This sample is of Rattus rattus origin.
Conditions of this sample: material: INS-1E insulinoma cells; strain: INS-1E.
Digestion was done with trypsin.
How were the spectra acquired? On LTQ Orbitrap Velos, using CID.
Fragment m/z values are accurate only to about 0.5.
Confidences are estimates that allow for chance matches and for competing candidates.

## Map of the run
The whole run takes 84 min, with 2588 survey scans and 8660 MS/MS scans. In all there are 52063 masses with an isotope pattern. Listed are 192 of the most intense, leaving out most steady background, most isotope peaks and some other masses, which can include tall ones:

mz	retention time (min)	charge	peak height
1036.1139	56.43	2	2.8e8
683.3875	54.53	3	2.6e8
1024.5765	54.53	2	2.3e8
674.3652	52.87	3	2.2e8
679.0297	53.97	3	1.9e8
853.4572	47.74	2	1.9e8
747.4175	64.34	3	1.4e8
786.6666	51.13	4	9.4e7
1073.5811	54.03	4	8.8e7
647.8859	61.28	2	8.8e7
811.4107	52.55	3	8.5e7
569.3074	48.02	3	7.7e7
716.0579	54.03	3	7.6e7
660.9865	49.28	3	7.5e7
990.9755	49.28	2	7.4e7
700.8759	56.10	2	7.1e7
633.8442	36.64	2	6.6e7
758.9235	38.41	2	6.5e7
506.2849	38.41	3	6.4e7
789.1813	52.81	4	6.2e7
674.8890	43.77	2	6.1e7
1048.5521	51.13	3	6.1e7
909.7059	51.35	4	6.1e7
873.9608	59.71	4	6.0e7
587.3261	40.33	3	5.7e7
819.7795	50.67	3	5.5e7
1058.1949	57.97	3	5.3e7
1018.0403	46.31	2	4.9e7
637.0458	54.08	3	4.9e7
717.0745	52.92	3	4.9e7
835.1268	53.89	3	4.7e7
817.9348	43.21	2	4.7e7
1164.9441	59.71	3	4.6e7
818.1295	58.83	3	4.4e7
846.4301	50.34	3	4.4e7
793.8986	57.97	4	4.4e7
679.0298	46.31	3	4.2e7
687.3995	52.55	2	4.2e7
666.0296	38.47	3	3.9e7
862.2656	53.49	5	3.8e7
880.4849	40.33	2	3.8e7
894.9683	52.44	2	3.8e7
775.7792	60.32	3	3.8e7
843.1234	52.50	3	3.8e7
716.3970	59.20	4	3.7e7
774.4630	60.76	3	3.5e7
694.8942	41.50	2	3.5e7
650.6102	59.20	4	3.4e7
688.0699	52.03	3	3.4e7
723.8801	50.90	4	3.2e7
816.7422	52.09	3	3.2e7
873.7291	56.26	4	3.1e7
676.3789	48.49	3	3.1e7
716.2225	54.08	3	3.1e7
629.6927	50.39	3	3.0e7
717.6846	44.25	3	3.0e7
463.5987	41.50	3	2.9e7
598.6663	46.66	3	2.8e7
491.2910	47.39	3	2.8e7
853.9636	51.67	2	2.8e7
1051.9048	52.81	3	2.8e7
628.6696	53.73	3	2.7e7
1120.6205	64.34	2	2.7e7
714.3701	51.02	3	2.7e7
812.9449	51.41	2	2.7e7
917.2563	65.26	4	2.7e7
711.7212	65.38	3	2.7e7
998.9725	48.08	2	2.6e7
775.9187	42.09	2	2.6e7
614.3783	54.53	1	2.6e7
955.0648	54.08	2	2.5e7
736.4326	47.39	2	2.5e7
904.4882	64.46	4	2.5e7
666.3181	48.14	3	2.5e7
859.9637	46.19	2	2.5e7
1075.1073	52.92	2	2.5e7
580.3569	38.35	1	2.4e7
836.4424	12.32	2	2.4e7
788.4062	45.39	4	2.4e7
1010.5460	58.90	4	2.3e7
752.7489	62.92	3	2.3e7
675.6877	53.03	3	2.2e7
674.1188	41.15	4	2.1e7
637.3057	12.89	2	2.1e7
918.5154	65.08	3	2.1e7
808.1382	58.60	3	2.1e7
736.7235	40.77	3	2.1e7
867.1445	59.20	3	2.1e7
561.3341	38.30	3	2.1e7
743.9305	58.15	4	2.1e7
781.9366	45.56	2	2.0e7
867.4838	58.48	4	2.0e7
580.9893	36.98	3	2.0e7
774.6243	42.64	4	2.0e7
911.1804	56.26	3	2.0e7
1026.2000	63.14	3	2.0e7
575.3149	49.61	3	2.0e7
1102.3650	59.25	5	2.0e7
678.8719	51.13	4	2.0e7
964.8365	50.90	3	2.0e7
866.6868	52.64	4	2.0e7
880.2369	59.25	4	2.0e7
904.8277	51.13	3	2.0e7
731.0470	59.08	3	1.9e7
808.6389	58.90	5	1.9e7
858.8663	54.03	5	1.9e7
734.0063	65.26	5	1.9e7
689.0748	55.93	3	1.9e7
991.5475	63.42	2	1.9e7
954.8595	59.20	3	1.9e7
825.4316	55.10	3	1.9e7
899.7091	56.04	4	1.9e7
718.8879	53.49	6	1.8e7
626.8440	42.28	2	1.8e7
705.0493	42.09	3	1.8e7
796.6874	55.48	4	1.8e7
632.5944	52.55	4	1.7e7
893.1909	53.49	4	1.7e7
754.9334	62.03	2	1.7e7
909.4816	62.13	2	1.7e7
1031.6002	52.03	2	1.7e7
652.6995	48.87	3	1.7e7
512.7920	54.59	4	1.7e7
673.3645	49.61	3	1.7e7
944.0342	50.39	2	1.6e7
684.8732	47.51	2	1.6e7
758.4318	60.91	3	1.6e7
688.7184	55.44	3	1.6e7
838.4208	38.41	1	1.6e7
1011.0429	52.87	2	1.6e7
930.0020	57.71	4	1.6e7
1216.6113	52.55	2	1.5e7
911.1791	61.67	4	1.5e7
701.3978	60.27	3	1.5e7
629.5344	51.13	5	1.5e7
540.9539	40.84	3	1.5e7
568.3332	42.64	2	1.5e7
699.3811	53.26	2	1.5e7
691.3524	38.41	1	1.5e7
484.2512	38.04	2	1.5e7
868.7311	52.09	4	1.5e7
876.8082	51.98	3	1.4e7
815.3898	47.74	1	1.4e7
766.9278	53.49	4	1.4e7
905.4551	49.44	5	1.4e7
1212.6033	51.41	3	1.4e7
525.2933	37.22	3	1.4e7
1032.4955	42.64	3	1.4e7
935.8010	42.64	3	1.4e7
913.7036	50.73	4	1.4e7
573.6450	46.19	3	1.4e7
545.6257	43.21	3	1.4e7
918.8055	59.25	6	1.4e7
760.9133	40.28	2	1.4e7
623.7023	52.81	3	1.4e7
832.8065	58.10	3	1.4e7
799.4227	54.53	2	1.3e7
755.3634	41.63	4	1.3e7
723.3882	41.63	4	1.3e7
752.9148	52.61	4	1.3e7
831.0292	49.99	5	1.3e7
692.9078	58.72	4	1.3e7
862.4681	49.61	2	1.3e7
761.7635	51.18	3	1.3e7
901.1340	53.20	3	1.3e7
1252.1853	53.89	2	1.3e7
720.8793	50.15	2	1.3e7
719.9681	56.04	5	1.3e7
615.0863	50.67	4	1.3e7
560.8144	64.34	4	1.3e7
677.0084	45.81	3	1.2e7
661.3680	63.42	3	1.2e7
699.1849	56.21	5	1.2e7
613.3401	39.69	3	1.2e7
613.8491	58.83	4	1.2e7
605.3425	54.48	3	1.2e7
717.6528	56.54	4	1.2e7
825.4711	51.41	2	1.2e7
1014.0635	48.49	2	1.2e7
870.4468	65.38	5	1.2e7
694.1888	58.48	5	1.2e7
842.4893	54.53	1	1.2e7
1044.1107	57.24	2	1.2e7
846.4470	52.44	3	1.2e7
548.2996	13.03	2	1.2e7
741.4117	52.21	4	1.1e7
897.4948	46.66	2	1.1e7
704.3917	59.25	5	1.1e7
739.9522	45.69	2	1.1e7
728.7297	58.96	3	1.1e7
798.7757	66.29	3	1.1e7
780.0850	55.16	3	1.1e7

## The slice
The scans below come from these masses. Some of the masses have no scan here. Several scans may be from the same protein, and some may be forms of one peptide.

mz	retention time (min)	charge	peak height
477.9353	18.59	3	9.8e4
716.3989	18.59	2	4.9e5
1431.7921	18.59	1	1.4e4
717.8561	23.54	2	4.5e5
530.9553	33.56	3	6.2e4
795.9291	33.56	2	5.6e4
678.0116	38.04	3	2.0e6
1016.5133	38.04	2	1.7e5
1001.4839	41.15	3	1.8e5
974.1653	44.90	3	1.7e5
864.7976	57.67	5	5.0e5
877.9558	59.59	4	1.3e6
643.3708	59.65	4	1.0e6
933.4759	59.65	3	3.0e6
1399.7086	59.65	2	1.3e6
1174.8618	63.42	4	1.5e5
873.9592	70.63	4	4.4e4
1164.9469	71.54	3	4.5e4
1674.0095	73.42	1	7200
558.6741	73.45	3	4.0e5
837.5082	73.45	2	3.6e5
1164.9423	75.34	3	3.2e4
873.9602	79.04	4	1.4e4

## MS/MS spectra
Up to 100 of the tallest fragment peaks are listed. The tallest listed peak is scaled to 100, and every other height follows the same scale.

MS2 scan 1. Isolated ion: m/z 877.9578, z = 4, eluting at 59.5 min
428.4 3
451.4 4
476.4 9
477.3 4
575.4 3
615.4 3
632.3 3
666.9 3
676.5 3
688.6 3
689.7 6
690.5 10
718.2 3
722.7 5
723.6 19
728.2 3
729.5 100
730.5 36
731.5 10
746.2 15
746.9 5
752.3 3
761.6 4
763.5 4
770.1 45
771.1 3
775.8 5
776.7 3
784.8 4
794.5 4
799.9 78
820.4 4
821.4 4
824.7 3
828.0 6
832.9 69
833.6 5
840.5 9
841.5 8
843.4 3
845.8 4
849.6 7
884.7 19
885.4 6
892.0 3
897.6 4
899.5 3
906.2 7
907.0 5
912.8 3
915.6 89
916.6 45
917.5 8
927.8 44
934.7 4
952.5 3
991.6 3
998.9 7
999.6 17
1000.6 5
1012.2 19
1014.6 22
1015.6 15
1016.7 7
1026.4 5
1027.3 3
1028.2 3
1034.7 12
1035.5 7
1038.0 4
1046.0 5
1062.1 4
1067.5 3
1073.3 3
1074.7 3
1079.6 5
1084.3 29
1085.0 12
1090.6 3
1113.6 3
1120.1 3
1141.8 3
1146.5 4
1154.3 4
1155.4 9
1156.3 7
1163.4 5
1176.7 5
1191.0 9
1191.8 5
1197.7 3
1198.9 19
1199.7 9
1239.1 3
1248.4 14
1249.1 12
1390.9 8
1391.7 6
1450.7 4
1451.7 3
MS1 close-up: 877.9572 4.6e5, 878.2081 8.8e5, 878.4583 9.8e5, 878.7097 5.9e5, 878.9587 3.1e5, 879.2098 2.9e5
What each peak is: 729.5 is y7+; 915.6 is y9+; 916.6 is y9+ iso1; 730.5 is y7+ iso1; 1084.3 is b17++; 1014.6 is y10+; 1198.9 is b20++; 1015.6 is y10+ iso1; 1248.4 is b21++; 1034.7 is b16++; 840.5 is y8-H2O+; 476.4 is y4+; 1191.0 is y24++; 1390.9 is b24++; 477.3 is y4+ iso1; 1113.6 is y11+; 1028.2 is y22++; 575.4 is y5+
First choice: [iTRAQ8plex]-ILTVEDH[Oxidation]YYEGGIGEAVSAAVVGEPGVTVTR, 55%; else something else, 45%
Source protein: a variant or close relative of Transketolase (Tkt, P50137, Rattus norvegicus), if the peptide is right

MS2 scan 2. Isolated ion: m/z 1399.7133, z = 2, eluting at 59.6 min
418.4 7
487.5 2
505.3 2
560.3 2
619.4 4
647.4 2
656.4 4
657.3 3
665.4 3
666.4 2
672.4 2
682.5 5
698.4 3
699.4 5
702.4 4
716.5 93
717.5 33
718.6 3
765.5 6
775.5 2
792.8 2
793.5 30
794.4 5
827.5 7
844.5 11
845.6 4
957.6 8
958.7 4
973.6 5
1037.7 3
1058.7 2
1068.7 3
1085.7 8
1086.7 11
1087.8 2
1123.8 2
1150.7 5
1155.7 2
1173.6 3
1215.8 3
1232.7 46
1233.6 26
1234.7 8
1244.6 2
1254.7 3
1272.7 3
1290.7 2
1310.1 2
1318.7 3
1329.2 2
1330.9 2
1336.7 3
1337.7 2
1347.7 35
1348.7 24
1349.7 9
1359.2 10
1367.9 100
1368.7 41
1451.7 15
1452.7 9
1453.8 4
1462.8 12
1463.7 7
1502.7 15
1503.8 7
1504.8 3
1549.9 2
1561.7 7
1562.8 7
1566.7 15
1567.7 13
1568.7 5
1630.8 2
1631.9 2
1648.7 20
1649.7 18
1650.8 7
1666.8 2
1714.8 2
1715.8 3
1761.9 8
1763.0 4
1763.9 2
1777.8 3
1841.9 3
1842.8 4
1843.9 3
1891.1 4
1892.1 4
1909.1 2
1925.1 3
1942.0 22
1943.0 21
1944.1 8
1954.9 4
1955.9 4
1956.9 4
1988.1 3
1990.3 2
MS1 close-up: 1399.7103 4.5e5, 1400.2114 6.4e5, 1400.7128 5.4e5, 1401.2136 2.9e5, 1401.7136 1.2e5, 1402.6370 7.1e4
What each peak is: 716.5 is y6+; 1232.7 is y10+; 1347.7 is y11+; 717.5 is y6+ iso1; 793.5 is b4+; 1233.6 is y10+ iso1; 1348.7 is y11+ iso1; 1648.7 is y14+; 1649.7 is y14+ iso1; 1451.7 is b10+; 1566.7 is b11+; 1567.7 is b11+ iso1; 1462.8 is y12+; 844.5 is y7+; 1452.7 is b10+ iso1; 957.6 is y8+; 1761.9 is y15+; 1085.7 is y9+; 1561.7 is y13+; 418.4 is b1+; 1562.8 is y13+ iso1; 827.5 is y7-NH3+; 1463.7 is y12+ iso1; 765.5 is a4+; 699.4 is y6-NH3+; 1150.7 is b7+; 794.4 is b4+ iso1; 1763.0 is y15+ iso1; 1955.9 is b14+ iso1; 619.4 is y5+; 845.6 is y7+ iso1; 1892.1 is y16-H2O+ iso1; 1954.9 is b14+; 1891.1 is y16-H2O+; 958.7 is y8+ iso1; 1336.7 is b9+; 665.4 is b3+; 1068.7 is y9-NH3+; 698.4 is y6-H2O+; 1841.9 is b13+; 1215.8 is y10-NH3+; 1318.7 is b9-H2O+; 1988.1 is y17-H2O+; 487.5 is b2-H2O+; 1631.9 is y14-NH3+; 1909.1 is y16+; 647.4 is b3-H2O+; 1337.7 is b9+ iso1
First choice: [iTRAQ8plex]-LSC[Carbamidomethyl]QPM[Oxidation]LSVDDFQLQPPVTFR, 99%
Source protein: Nucleoplasmin-3 (Npm3, D3ZYK9, Rattus norvegicus)

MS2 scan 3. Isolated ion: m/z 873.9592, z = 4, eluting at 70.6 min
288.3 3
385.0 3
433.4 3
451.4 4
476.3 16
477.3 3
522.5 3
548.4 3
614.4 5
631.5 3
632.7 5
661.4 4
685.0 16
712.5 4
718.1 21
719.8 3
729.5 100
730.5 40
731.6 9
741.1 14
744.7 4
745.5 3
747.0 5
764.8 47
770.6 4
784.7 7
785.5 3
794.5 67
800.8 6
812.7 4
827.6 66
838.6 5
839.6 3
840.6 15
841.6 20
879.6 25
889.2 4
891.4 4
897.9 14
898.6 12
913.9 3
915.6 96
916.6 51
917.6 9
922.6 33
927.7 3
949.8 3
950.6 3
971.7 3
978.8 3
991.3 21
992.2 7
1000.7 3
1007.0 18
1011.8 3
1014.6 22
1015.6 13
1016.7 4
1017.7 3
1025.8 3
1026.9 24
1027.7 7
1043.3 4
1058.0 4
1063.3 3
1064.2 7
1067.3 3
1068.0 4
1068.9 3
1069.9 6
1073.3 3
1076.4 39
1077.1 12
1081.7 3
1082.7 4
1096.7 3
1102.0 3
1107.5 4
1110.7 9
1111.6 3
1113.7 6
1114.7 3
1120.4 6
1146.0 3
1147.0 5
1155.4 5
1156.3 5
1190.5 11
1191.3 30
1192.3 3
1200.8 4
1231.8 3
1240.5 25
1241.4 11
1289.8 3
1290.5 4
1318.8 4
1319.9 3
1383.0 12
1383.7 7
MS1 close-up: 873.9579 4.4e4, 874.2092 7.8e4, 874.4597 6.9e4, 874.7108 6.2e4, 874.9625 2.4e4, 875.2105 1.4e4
What each peak is: 729.5 is y7+; 915.6 is y9+; 916.6 is y9+ iso1; 730.5 is y7+ iso1; 1076.4 is b17++; 1191.3 is y24++; 1240.5 is b21++; 1026.9 is b16++; 1014.6 is y10+; 991.3 is b15++; 476.3 is y4+; 840.6 is y8-H2O+ or y25+++; 1015.6 is y10+ iso1; 1383.0 is b24++; 1190.5 is b20++; 1110.7 is b18-H2O++; 1113.7 is y11+; 1114.7 is y11+ iso1; 477.3 is y4+ iso1; 1289.8 is b22++
First choice: [iTRAQ8plex]-ILTVEDHYYEGGIGEAVSAAVVGEPGVTVTR, 99%
Source protein: a variant or close relative of Transketolase (Tkt, P50137, Rattus norvegicus)

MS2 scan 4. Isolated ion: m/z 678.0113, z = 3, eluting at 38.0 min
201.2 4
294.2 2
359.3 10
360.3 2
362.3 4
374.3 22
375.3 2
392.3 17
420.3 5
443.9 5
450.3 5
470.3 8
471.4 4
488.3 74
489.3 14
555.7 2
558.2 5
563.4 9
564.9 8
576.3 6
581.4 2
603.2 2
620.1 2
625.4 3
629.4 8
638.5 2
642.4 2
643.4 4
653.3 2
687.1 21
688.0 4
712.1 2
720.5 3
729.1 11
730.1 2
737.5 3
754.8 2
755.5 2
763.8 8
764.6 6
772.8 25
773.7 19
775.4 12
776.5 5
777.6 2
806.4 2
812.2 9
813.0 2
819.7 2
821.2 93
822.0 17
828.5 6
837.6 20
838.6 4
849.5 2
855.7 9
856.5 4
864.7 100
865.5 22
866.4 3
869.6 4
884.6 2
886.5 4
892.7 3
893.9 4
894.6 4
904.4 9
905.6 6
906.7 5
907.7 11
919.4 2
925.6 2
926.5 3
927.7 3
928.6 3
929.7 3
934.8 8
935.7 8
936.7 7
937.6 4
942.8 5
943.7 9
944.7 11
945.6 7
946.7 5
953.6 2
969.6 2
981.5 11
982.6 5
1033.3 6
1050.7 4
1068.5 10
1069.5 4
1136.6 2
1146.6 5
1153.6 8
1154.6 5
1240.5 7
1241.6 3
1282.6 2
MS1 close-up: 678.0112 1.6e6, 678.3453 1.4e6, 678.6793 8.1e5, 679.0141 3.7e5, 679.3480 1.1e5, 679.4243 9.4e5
What each peak is: 821.2 is y15++; 488.3 is y4+; 772.8 is b12++ or y14++; 687.1 is b10++; 837.6 is b13++; 392.3 is b1+; 775.4 is y7+; 729.1 is y13++; 359.3 is y3+; 904.4 is y8+; 812.2 is y15-H2O++; 629.4 is b9++; 470.3 is y4-H2O+; 576.3 is b3+; 905.6 is y8+ iso1; 1146.6 is y10+; 776.5 is y7+ iso1; 886.5 is b6+; 869.6 is b6-NH3+; 360.3 is y3+ iso1; 642.4 is y6-H2O+
First choice: [iTRAQ8plex]-SPSPGRLEEDGDELAR, 99%
Source protein: Oxygen-dependent coproporphyrinogen-III oxidase, mitochondrial (Cpox, Q3B7D0, Rattus norvegicus)

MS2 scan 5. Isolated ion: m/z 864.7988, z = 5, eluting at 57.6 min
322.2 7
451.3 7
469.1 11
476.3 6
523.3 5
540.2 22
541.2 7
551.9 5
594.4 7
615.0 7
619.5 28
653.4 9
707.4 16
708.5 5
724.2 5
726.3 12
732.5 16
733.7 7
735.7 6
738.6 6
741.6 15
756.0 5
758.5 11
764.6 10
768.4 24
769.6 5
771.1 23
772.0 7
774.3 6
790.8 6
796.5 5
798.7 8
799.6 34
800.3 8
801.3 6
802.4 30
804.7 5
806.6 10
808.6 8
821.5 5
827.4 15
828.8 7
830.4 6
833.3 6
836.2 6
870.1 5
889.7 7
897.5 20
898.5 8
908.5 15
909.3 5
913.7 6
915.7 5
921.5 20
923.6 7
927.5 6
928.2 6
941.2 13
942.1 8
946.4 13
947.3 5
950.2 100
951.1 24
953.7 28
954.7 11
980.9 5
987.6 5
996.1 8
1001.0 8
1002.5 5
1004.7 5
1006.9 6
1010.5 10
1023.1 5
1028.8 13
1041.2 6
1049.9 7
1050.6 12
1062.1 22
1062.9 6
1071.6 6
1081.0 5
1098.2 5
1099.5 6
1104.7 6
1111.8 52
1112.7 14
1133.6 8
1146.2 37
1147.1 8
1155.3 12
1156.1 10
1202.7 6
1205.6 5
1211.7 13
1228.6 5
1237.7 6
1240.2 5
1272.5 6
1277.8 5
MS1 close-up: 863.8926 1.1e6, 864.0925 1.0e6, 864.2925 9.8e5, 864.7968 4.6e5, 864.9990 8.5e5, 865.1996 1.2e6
What each peak is: 950.2 is y17++; 1111.8 is b18++; 1146.2 is b19-H2O++; 799.6 is y14++; 619.5 is b9++; 953.7 is b15++; 771.1 is y13++; 1062.1 is b17++; 921.5 is y16++; 707.4 is b4+; 1211.7 is b20++; 1028.8 is y28+++; 1155.3 is b19++; 1010.5 is b7+; 322.2 is y2+; 1049.9 is y19++; 923.6 is b6+; 594.4 is b3+; 1099.5 is y20++; 1237.7 is b9+; 523.3 is b2+; 1228.6 is y10+; 708.5 is b4+ iso1; 1240.2 is b21++
First choice: [iTRAQ8plex]-M[Oxidation]AAISESNINLC[Carbamidomethyl]GSHC[Carbamidomethyl]GVSIGEDGPSQMALEDLAM[Dioxidation]FR, 20%; else [iTRAQ8plex]-M[Oxidation]AAISESNINLC[Carbamidomethyl]GSHC[Carbamidomethyl]GVSIGEDGPSQM[Dioxidation]ALEDLAMFR, 15%; else something else, 65%
Source protein: Transketolase (Tkt, P50137, Rattus norvegicus), if the peptide is right

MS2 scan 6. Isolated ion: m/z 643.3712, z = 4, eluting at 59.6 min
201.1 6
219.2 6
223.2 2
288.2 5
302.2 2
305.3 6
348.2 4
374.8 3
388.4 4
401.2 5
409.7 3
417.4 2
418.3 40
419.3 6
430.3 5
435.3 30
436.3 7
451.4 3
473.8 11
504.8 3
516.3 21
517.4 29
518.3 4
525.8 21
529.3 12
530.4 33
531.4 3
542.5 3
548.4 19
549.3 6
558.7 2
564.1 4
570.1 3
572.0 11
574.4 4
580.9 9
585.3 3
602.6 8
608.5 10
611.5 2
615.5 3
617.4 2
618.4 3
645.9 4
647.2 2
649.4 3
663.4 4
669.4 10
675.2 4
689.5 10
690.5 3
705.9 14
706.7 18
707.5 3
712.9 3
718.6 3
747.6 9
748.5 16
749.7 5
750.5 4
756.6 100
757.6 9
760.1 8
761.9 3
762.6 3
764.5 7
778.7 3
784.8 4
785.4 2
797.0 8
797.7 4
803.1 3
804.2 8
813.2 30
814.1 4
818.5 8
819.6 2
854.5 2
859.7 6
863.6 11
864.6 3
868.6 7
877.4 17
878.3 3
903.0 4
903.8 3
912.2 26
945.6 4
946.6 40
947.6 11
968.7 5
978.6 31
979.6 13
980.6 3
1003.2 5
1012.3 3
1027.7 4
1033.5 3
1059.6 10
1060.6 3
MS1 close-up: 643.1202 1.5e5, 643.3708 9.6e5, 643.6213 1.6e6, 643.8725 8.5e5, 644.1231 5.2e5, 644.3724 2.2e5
What each peak is: 756.6 is y10++; 946.6 is b6+; 418.3 is b1+; 530.4 is y4-H2O+; 978.6 is y8+; 813.2 is y11++; 435.3 is y3+; 517.4 is b2+; 912.2 is b11++; 548.4 is y4+; 877.4 is y12++; 748.5 is y6+; 705.9 is y9++; 979.6 is y8+ iso1; 863.6 is y7+; 572.0 is b8-H2O++; 947.6 is b6+ iso1; 473.8 is b6++; 689.5 is b4+; 1059.6 is b7+; 580.9 is b8++; 747.6 is y10-H2O++; 804.2 is y11-H2O++; 818.5 is b5+; 797.0 is b9++; 436.3 is y3+ iso1; 549.3 is y4+ iso1; 419.3 is b1+ iso1; 749.7 is y6+ iso1; 288.2 is y2+; 574.4 is b3+; 518.3 is b2+ iso1; 690.5 is b4+ iso1; 1060.6 is b7+ iso1; 618.4 is y5-NH3+; 864.6 is y7+ iso1; 854.5 is b10++; 617.4 is y5-H2O+; 819.6 is b5+ iso1
First choice: [iTRAQ8plex]-IVGDEQLTK[iTRAQ8plex]DDISIFLR, 99%
Source protein: Ataxin-10 (Atxn10, Q9ER24, Rattus norvegicus)

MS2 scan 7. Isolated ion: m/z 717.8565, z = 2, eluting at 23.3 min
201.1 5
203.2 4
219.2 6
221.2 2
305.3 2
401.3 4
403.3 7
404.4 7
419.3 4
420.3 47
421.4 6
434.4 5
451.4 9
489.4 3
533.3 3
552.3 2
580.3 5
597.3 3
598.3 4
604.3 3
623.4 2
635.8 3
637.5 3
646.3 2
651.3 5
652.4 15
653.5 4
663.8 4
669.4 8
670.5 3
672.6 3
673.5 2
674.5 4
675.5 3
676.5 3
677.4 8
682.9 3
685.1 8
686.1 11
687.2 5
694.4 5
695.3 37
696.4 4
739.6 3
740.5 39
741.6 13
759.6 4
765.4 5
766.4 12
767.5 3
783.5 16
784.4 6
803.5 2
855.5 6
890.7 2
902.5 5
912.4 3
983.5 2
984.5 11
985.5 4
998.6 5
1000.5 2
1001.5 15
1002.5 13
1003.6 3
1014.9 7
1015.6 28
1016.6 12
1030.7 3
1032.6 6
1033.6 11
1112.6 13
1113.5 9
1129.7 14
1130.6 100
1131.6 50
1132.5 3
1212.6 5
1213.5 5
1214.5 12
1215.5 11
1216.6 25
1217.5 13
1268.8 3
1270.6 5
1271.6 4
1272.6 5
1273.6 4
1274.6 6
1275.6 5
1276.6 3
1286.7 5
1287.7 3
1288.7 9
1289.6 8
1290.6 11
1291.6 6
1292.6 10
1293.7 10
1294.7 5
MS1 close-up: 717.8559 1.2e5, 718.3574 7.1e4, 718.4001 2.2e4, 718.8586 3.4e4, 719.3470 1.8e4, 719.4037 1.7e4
What each peak is: 420.3 is b1+; 1015.6 is y6+; 652.4 is y3-NH3+; 1016.6 is y6+ iso1; 766.4 is b4+; 984.5 is b6+; 451.4 is y1+; 669.4 is y3+; 421.4 is b1+ iso1; 855.5 is y5+; 580.3 is b2+; 434.4 is y1-NH3+; 985.5 is b6+ iso1; 653.5 is y3-NH3+ iso1; 670.5 is y3+ iso1; 623.4 is a3+; 552.3 is a2+
First choice: [iTRAQ8plex]-DC[Carbamidomethyl]ADM[Oxidation]AK[iTRAQ8plex], 40%; else something else, 60%
Source protein: Large ribosomal subunit protein eL29 (Rpl29, A0A8L2Q7Y8, Rattus norvegicus), if the peptide is right

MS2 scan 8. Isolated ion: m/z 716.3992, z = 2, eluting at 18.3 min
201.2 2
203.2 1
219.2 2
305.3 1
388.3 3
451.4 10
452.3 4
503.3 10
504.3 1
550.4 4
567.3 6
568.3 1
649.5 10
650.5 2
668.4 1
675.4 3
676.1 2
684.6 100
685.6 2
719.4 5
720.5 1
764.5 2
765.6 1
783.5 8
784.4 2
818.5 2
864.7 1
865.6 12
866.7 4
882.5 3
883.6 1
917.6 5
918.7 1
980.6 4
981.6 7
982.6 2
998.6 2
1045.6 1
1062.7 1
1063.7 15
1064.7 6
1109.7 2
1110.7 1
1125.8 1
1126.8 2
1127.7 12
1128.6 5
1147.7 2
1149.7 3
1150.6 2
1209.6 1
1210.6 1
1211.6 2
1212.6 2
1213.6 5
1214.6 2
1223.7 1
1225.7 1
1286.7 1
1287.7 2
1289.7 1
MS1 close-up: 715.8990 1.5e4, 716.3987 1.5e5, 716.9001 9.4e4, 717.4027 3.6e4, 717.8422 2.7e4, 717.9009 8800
What each peak is: 865.6 is y5+; 451.4 is y1+; 649.5 is y3+; 783.5 is b4+; 981.6 is b6+; 567.3 is b2+; 980.6 is y6+; 550.4 is y2+; 866.7 is y5+ iso1; 452.3 is b1+; 882.5 is b5+; 650.5 is y3+ iso1; 982.6 is b6+ iso1; 784.4 is b4+ iso1; 568.3 is b2+ iso1; 883.6 is b5+ iso1
First choice: [iTRAQ8plex]-M[Oxidation]DTDVVK[iTRAQ8plex], 99%
Source protein: Ubiquitin-conjugating enzyme E2 H (Ube2h, M0R4P9, Rattus norvegicus)

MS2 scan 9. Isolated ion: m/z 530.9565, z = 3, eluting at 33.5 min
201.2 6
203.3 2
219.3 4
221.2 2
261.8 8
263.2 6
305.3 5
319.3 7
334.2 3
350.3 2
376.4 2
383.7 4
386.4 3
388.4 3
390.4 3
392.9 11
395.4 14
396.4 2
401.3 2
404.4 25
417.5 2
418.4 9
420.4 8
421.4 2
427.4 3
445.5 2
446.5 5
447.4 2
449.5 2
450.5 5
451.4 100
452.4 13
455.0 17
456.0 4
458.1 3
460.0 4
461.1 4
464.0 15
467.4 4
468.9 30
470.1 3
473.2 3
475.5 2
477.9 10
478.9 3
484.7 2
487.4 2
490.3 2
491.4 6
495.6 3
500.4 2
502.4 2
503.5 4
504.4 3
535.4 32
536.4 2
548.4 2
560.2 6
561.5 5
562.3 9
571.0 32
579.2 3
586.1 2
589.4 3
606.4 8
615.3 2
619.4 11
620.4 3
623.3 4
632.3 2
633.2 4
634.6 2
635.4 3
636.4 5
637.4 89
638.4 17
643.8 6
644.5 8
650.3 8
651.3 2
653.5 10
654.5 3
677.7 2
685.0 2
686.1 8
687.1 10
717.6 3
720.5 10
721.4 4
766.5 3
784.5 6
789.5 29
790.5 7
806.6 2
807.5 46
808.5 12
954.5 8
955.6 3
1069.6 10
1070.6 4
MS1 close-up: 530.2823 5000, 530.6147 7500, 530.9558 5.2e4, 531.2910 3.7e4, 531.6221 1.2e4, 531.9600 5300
What each peak is: 451.4 is y1+; 637.4 is y3+; 807.5 is b5+; 571.0 is b8++; 535.4 is b7++; 468.9 is b6-H2O++; 789.5 is b5-H2O+; 404.4 is b5++; 638.4 is y3+ iso1; 395.4 is b5-H2O++; 452.4 is y1+ iso1; 808.5 is b5+ iso1; 392.9 is y4++; 619.4 is y3-H2O+; 1069.6 is b7+; 720.5 is b4+; 477.9 is b6++; 418.4 is b1+; 954.5 is b6+; 784.5 is y4+; 1070.6 is b7+ iso1; 721.4 is b4+ iso1; 955.6 is b6+ iso1
First choice: [iTRAQ8plex]-IQSSSM[Oxidation]DAK[iTRAQ8plex], 99%
Source protein: Engulfment and cell motility 1 (Elmo1, G8CYZ7, Rattus norvegicus)

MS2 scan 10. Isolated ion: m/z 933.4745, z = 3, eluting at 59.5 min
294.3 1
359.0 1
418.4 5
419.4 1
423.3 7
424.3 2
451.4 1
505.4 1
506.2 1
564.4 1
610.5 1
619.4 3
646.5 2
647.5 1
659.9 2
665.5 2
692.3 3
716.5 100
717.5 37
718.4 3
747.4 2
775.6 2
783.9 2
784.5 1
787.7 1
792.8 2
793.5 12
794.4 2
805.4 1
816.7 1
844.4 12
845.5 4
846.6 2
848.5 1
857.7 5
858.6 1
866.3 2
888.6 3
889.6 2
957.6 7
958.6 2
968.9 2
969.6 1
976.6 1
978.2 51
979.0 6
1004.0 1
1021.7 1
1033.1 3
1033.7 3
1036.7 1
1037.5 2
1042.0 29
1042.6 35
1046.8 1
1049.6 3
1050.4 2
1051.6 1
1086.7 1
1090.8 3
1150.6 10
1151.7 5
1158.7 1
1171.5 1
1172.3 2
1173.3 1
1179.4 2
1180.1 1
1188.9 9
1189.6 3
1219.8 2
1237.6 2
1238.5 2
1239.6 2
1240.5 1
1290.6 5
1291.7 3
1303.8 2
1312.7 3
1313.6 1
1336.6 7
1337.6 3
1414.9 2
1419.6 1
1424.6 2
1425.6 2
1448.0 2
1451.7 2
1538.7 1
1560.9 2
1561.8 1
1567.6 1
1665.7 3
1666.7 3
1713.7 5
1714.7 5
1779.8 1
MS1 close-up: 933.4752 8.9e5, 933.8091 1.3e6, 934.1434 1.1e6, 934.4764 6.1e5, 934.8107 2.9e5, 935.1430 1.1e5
The same neutral mass as scan 2, at another charge and at about the same time. Recurring here: that scan's b1+, b4+, b7+, b9+, y5+, y6+, y7+ and y8+.
What each peak is: 716.5 is y6+; 978.2 is b14++; 717.5 is y6+ iso1; 1042.0 is b15++; 793.5 is b4+; 844.4 is y7+; 1150.6 is b7+; 1188.9 is b18++; 1336.6 is b9+; 423.3 is y3+; 957.6 is y8+; 418.4 is b1+; 857.7 is b12++; 1151.7 is b7+ iso1; 845.5 is y7+ iso1; 1337.6 is b9+ iso1; 619.4 is y5+; 1090.8 is b16++; 1033.1 is b15-H2O++; 1312.7 is b20++; 1037.5 is b6+; 794.4 is b4+ iso1; 783.9 is b11++; 1303.8 is b20-H2O++; 968.9 is b14-H2O++; 958.6 is y8+ iso1; 424.3 is y3+ iso1; 419.4 is b1+ iso1
First choice: [iTRAQ8plex]-LSC[Carbamidomethyl]QPM[Oxidation]LSVDDFQLQPPVTFR, 99%
Source protein: Nucleoplasmin-3 (Npm3, D3ZYK9, Rattus norvegicus)

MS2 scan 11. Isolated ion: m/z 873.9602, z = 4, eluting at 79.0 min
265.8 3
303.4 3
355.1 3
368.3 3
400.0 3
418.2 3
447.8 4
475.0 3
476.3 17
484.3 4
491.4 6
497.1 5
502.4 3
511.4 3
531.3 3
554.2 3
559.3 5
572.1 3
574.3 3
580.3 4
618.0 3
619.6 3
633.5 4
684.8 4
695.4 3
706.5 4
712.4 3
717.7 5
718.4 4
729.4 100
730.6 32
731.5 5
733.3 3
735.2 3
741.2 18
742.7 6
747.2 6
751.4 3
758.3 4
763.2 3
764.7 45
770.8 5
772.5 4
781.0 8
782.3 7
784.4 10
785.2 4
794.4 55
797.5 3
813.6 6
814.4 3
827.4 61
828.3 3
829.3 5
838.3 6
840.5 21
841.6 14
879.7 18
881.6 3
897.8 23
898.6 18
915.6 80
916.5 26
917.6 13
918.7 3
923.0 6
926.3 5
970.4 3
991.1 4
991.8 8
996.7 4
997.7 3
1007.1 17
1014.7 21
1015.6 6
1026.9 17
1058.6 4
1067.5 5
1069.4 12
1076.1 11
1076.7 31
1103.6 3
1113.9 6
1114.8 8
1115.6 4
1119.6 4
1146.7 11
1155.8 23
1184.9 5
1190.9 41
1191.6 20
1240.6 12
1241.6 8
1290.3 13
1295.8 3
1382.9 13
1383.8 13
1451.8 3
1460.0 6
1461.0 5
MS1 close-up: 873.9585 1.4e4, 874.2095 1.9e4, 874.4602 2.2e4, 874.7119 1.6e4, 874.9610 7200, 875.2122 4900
Same precursor as scan 3, but 8 min later. The peaks in common include scan 3's b17++, b20++, b21++, b24++, y4+, y7+, y9+ and y10+.
What each peak is: 729.4 is y7+; 915.6 is y9+; 1190.9 is b20++; 730.6 is y7+ iso1; 916.5 is y9+ iso1; 1014.7 is y10+; 840.5 is y8-H2O+ or y25+++; 476.3 is y4+; 1026.9 is b16++; 1382.9 is b24++; 1240.6 is b21++; 1076.1 is b17++; 784.4 is b10++; 1460.0 is b26++; 1015.6 is y10+ iso1; 991.1 is b15++; 531.3 is b2+
First choice: [iTRAQ8plex]-ILTVEDHYYEGGIGEAVSAAVVGEPGVTVTR, 99%
Source protein: a variant or close relative of Transketolase (Tkt, P50137, Rattus norvegicus)

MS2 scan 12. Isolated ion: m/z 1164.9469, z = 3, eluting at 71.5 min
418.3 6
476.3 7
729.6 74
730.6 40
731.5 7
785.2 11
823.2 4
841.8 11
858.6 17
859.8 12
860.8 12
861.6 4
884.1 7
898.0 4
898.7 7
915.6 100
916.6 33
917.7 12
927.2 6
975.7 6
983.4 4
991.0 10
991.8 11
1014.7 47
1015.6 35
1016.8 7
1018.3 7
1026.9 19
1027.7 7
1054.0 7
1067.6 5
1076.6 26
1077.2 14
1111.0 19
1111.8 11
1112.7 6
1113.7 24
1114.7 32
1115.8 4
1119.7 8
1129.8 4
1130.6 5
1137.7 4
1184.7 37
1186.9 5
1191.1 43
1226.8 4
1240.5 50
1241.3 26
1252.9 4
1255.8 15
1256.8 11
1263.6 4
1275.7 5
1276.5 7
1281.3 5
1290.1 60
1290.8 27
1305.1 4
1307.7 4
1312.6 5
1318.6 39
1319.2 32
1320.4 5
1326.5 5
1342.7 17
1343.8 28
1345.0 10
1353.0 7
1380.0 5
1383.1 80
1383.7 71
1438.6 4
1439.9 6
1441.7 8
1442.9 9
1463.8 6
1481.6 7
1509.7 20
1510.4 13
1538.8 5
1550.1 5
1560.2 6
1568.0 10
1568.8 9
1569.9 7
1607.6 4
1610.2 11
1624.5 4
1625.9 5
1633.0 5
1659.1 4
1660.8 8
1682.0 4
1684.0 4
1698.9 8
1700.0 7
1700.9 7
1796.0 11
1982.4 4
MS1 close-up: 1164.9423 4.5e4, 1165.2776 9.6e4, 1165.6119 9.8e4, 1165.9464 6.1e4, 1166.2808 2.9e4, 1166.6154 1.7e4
The same neutral mass as scan 11, at another charge, but 8 min earlier. Recurring here: scan 11's b15++, b16++, b21++, b24++, y4+, y7+, y9+ and y10+.
What each peak is: 915.6 is y9+; 1383.1 is b24++; 729.6 is y7+; 1290.1 is b22++; 1240.5 is b21++; 1014.7 is y10+; 730.6 is y7+ iso1; 1318.6 is b23++; 1184.7 is y12+; 1015.6 is y10+ iso1; 916.6 is y9+ iso1; 1113.7 is y11+; 1509.7 is b27++; 1026.9 is b16++; 1342.7 is y14+; 858.6 is y8+; 1255.8 is y13+; 860.8 is b5+; 1256.8 is y13+ iso1; 841.8 is b12++ or y18-NH3++; 991.0 is b15++; 1119.7 is b18++; 1698.9 is y18+; 1700.0 is y18+ iso1; 476.3 is y4+; 418.3 is b1+; 975.7 is b6+; 1275.7 is b8+; 1682.0 is b12+; 861.6 is b5+ iso1
First choice: [iTRAQ8plex]-ILTVEDHYYEGGIGEAVSAAVVGEPGVTVTR, 99%
Source protein: a variant or close relative of Transketolase (Tkt, P50137, Rattus norvegicus)

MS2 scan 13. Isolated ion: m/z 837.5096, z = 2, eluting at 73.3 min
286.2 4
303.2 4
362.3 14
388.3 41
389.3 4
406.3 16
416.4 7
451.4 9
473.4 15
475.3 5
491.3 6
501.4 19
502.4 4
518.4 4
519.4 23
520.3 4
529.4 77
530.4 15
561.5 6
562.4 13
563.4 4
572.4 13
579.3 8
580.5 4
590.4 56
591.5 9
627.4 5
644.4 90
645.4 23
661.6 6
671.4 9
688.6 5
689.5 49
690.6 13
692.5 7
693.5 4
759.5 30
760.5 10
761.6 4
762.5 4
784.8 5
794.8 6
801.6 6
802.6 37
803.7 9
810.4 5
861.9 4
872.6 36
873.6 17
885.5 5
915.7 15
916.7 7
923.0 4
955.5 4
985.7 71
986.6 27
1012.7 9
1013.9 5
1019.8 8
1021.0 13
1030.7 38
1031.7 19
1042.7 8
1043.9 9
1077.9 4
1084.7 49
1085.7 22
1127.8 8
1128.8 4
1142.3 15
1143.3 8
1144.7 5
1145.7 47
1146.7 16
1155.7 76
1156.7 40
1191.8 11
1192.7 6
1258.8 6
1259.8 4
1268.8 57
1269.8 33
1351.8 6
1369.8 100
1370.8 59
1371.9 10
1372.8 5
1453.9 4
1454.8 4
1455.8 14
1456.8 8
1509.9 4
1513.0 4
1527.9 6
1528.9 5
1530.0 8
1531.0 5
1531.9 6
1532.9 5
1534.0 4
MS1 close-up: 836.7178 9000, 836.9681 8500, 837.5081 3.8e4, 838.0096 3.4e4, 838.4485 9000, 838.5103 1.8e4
What each peak is: 644.4 is y5+; 529.4 is y4+; 1155.7 is y10+; 985.7 is y8+; 1268.8 is y11+; 590.4 is b3+; 689.5 is b4+; 1084.7 is y9+; 1145.7 is b8+; 1156.7 is y10+ iso1; 1030.7 is b7+; 802.6 is b5+; 872.6 is y7+; 1269.8 is y11+ iso1; 759.5 is y6+; 986.6 is y8+ iso1; 519.4 is b2+; 645.4 is y5+ iso1; 1085.7 is y9+ iso1; 1031.7 is b7+ iso1; 501.4 is b2-H2O+; 873.6 is y7+ iso1; 406.3 is b1+; 1146.7 is b8+ iso1; 915.7 is b6+; 530.4 is y4+ iso1; 572.4 is b3-H2O+; 562.4 is a3+; 690.6 is b4+ iso1; 760.5 is y6+ iso1; 803.7 is b5+ iso1; 591.5 is b3+ iso1; 1012.7 is b7-H2O+; 671.4 is b4-H2O+; 1127.8 is b8-H2O+; 916.7 is b6+ iso1; 416.4 is y3+; 1258.8 is b9+; 491.3 is a2+; 661.6 is a4+; 1013.9 is b7-H2O+ iso1; 627.4 is y5-NH3+; 1259.8 is b9+ iso1; 286.2 is y2-NH3+; 303.2 is y2+; 1128.8 is b8-H2O+ iso1; 520.3 is b2+ iso1
First choice: [iTRAQ8plex]-TIAVLLDDILQR, 99%
Source protein: Ccdc126 protein (Ccdc126, F7ERE0, Rattus norvegicus)

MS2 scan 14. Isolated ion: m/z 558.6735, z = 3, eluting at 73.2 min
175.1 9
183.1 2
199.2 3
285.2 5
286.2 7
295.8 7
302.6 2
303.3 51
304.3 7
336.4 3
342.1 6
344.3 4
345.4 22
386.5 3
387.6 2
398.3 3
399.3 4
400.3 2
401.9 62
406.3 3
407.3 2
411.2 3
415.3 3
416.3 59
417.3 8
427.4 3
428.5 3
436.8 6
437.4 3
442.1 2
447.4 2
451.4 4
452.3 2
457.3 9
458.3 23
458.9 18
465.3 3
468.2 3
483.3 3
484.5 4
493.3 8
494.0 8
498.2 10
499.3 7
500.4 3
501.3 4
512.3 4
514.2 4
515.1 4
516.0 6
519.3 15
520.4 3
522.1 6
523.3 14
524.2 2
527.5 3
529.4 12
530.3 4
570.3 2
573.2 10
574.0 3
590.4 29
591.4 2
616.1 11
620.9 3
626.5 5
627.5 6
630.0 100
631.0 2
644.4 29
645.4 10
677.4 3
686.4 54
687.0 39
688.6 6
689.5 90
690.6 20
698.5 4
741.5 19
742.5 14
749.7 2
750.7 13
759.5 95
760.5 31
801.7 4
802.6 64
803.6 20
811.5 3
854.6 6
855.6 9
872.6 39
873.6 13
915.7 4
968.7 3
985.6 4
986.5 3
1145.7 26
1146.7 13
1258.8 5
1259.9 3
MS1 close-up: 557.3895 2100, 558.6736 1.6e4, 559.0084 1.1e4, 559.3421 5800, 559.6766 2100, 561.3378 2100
The same neutral mass as scan 13, at another charge and at about the same time. Recurring here: scan 13's b9+, y2+, y3+, y4+, y5+, y6+, y7+ and y8+.
What each peak is: 630.0 is b9++; 759.5 is y6+; 689.5 is b4+; 802.6 is b5+; 401.9 is b5++; 416.3 is y3+; 686.4 is b10++; 303.3 is y2+; 872.6 is y7+; 760.5 is y6+ iso1; 590.4 is b3+; 644.4 is y5+; 1145.7 is b8+; 458.3 is b6++; 345.4 is b4++; 803.6 is b5+ iso1; 690.6 is b4+ iso1; 741.5 is b11-H2O++ or y6-H2O+; 519.3 is b2+; 750.7 is b11++; 1146.7 is b8+ iso1; 873.6 is y7+ iso1; 529.4 is y4+; 645.4 is y5+ iso1; 573.2 is b8++; 175.1 is y1+; 493.3 is y8++; 417.3 is y3+ iso1; 286.2 is y2-NH3+; 854.6 is y7-H2O+; 436.8 is y7++; 285.2 is y2-H2O+; 1258.8 is b9+; 530.3 is y4+ iso1; 985.6 is y8+; 399.3 is y3-NH3+; 915.7 is b6+; 398.3 is y3-H2O+; 406.3 is b1+; 986.5 is y8+ iso1; 520.4 is b2+ iso1; 1259.9 is b9+ iso1; 591.4 is b3+ iso1
First choice: [iTRAQ8plex]-TIAVLLDDILQR, 99%
Source protein: Ccdc126 protein (Ccdc126, F7ERE0, Rattus norvegicus)

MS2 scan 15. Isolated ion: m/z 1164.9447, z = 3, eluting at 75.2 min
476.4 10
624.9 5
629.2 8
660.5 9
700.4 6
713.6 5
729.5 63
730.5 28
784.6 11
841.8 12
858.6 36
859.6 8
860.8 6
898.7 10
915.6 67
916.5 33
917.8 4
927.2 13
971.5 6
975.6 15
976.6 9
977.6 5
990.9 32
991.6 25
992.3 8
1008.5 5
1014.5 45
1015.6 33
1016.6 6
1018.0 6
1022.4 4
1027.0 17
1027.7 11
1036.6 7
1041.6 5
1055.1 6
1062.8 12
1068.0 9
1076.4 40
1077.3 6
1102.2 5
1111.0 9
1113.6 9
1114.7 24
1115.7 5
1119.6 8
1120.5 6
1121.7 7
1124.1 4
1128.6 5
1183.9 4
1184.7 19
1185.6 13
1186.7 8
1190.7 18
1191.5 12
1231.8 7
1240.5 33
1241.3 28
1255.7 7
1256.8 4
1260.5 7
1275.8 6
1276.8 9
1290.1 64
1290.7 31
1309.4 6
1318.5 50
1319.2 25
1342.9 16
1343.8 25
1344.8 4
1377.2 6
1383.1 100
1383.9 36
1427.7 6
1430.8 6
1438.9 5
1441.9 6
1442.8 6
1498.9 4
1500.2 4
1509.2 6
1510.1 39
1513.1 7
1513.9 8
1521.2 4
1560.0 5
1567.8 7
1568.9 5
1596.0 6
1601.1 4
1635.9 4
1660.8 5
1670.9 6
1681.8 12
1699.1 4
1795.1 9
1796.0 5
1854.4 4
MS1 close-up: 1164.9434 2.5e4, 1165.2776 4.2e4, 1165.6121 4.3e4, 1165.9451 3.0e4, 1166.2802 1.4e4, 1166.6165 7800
The same neutral mass as scan 11, at another charge, but 4 min earlier. Shared peaks include scan 11's b17++, b20++, b21++, b24++, y4+, y7+, y9+ and y10+.
What each peak is: 1383.1 is b24++; 915.6 is y9+; 1290.1 is b22++; 729.5 is y7+; 1318.5 is b23++; 1014.5 is y10+; 1076.4 is b17++; 858.6 is y8+; 1240.5 is b21++; 1015.6 is y10+ iso1; 916.5 is y9+ iso1; 990.9 is b15++; 730.5 is y7+ iso1; 1184.7 is y12+; 1190.7 is b20++; 1027.0 is b16++; 1342.9 is y14+; 975.6 is b6+; 1185.6 is y12+ iso1; 841.8 is b12++ or y18-NH3++; 1681.8 is b12+; 784.6 is b10++; 476.4 is y4+; 1113.6 is y11+; 976.6 is b6+ iso1; 1795.1 is b13+; 1119.6 is b18++; 859.6 is y8+ iso1; 1255.7 is y13+; 1567.8 is b10+; 1441.9 is y15+; 1442.8 is y15+ iso1; 1275.8 is b8+; 1560.0 is b28++; 1568.9 is b10+ iso1; 713.6 is b4-H2O+; 1438.9 is b9+; 1796.0 is b13+ iso1; 1256.8 is y13+ iso1; 1699.1 is y18+
First choice: [iTRAQ8plex]-ILTVEDHYYEGGIGEAVSAAVVGEPGVTVTR, 99%
Source protein: a variant or close relative of Transketolase (Tkt, P50137, Rattus norvegicus)

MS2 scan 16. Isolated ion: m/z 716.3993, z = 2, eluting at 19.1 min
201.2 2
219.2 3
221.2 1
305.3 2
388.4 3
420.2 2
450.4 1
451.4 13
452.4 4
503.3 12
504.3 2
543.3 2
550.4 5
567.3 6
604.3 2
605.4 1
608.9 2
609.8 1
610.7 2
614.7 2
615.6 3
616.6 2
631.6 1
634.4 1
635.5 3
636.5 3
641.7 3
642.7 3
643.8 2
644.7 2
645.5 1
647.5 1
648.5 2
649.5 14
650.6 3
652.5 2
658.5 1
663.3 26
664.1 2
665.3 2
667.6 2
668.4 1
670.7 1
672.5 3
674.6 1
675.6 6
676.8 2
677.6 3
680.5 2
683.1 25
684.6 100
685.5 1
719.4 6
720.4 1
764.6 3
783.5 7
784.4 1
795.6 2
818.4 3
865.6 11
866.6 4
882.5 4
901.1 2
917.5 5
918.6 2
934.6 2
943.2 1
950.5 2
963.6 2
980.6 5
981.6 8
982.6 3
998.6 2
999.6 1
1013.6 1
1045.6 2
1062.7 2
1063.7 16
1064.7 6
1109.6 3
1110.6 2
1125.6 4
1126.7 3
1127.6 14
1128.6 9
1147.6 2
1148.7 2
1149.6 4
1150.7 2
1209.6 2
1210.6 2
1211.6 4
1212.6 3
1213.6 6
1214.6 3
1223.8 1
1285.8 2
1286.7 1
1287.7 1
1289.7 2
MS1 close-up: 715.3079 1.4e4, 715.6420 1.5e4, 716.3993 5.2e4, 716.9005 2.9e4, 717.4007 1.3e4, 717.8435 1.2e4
Same precursor as scan 8. Recurring here: that scan's b4+, b5+, b6+, y1+, y2+, y3+, y5+ and y6+.
What each peak is: 649.5 is y3+; 451.4 is y1+; 865.6 is y5+; 981.6 is b6+; 783.5 is b4+; 567.3 is b2+; 980.6 is y6+; 550.4 is y2+; 882.5 is b5+; 866.6 is y5+ iso1; 452.4 is b1+; 982.6 is b6+ iso1; 650.6 is y3+ iso1; 764.6 is y4+; 784.4 is b4+ iso1
First choice: [iTRAQ8plex]-M[Oxidation]DTDVVK[iTRAQ8plex], 90%
Source protein: Ubiquitin-conjugating enzyme E2 H (Ube2h, M0R4P9, Rattus norvegicus)

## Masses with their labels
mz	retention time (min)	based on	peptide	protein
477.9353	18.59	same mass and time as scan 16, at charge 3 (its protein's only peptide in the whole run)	[iTRAQ8plex]-M[Oxidation]DTDVVK[iTRAQ8plex]	Ube2h (rests on one peptide)
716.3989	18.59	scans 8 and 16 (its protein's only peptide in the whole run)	[iTRAQ8plex]-M[Oxidation]DTDVVK[iTRAQ8plex]	Ube2h (rests on one peptide)
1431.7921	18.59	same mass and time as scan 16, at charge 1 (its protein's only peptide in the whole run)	[iTRAQ8plex]-M[Oxidation]DTDVVK[iTRAQ8plex]	Ube2h (rests on one peptide)
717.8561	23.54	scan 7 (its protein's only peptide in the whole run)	[iTRAQ8plex]-DC[Carbamidomethyl]ADM[Oxidation]AK[iTRAQ8plex] (only a guess)	Rpl29, if the peptide is right (rests on one peptide)
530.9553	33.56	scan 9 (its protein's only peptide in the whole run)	[iTRAQ8plex]-IQSSSM[Oxidation]DAK[iTRAQ8plex]	Elmo1 (rests on one peptide)
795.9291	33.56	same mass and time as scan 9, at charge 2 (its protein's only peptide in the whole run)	[iTRAQ8plex]-IQSSSM[Oxidation]DAK[iTRAQ8plex]	Elmo1 (rests on one peptide)
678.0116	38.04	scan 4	[iTRAQ8plex]-SPSPGRLEEDGDELAR	Cpox
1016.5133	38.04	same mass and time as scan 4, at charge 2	[iTRAQ8plex]-SPSPGRLEEDGDELAR	Cpox
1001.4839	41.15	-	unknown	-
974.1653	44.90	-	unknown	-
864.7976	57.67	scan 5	[iTRAQ8plex]-M[Oxidation]AAISESNINLC[Carbamidomethyl]GSHC[Carbamidomethyl]GVSIGEDGPSQMALEDLAM[Dioxidation]FR (only a guess)	Tkt, if the peptide is right
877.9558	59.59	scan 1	[iTRAQ8plex]-ILTVEDH[Oxidation]YYEGGIGEAVSAAVVGEPGVTVTR (uncertain)	a variant or close relative of Tkt, if the peptide is right
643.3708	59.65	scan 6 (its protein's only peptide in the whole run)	[iTRAQ8plex]-IVGDEQLTK[iTRAQ8plex]DDISIFLR	Atxn10 (rests on one peptide)
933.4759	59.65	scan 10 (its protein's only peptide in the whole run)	[iTRAQ8plex]-LSC[Carbamidomethyl]QPM[Oxidation]LSVDDFQLQPPVTFR	Npm3 (rests on one peptide)
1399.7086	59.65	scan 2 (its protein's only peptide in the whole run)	[iTRAQ8plex]-LSC[Carbamidomethyl]QPM[Oxidation]LSVDDFQLQPPVTFR	Npm3 (rests on one peptide)
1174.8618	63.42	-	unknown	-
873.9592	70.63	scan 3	[iTRAQ8plex]-ILTVEDHYYEGGIGEAVSAAVVGEPGVTVTR	a variant or close relative of Tkt
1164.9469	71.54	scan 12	[iTRAQ8plex]-ILTVEDHYYEGGIGEAVSAAVVGEPGVTVTR	a variant or close relative of Tkt
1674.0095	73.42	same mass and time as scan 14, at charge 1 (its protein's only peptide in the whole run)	[iTRAQ8plex]-TIAVLLDDILQR	Ccdc126 (rests on one peptide)
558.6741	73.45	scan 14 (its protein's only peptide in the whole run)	[iTRAQ8plex]-TIAVLLDDILQR	Ccdc126 (rests on one peptide)
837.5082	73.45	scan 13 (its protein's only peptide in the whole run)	[iTRAQ8plex]-TIAVLLDDILQR	Ccdc126 (rests on one peptide)
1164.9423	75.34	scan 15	[iTRAQ8plex]-ILTVEDHYYEGGIGEAVSAAVVGEPGVTVTR	a variant or close relative of Tkt
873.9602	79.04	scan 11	[iTRAQ8plex]-ILTVEDHYYEGGIGEAVSAAVVGEPGVTVTR	a variant or close relative of Tkt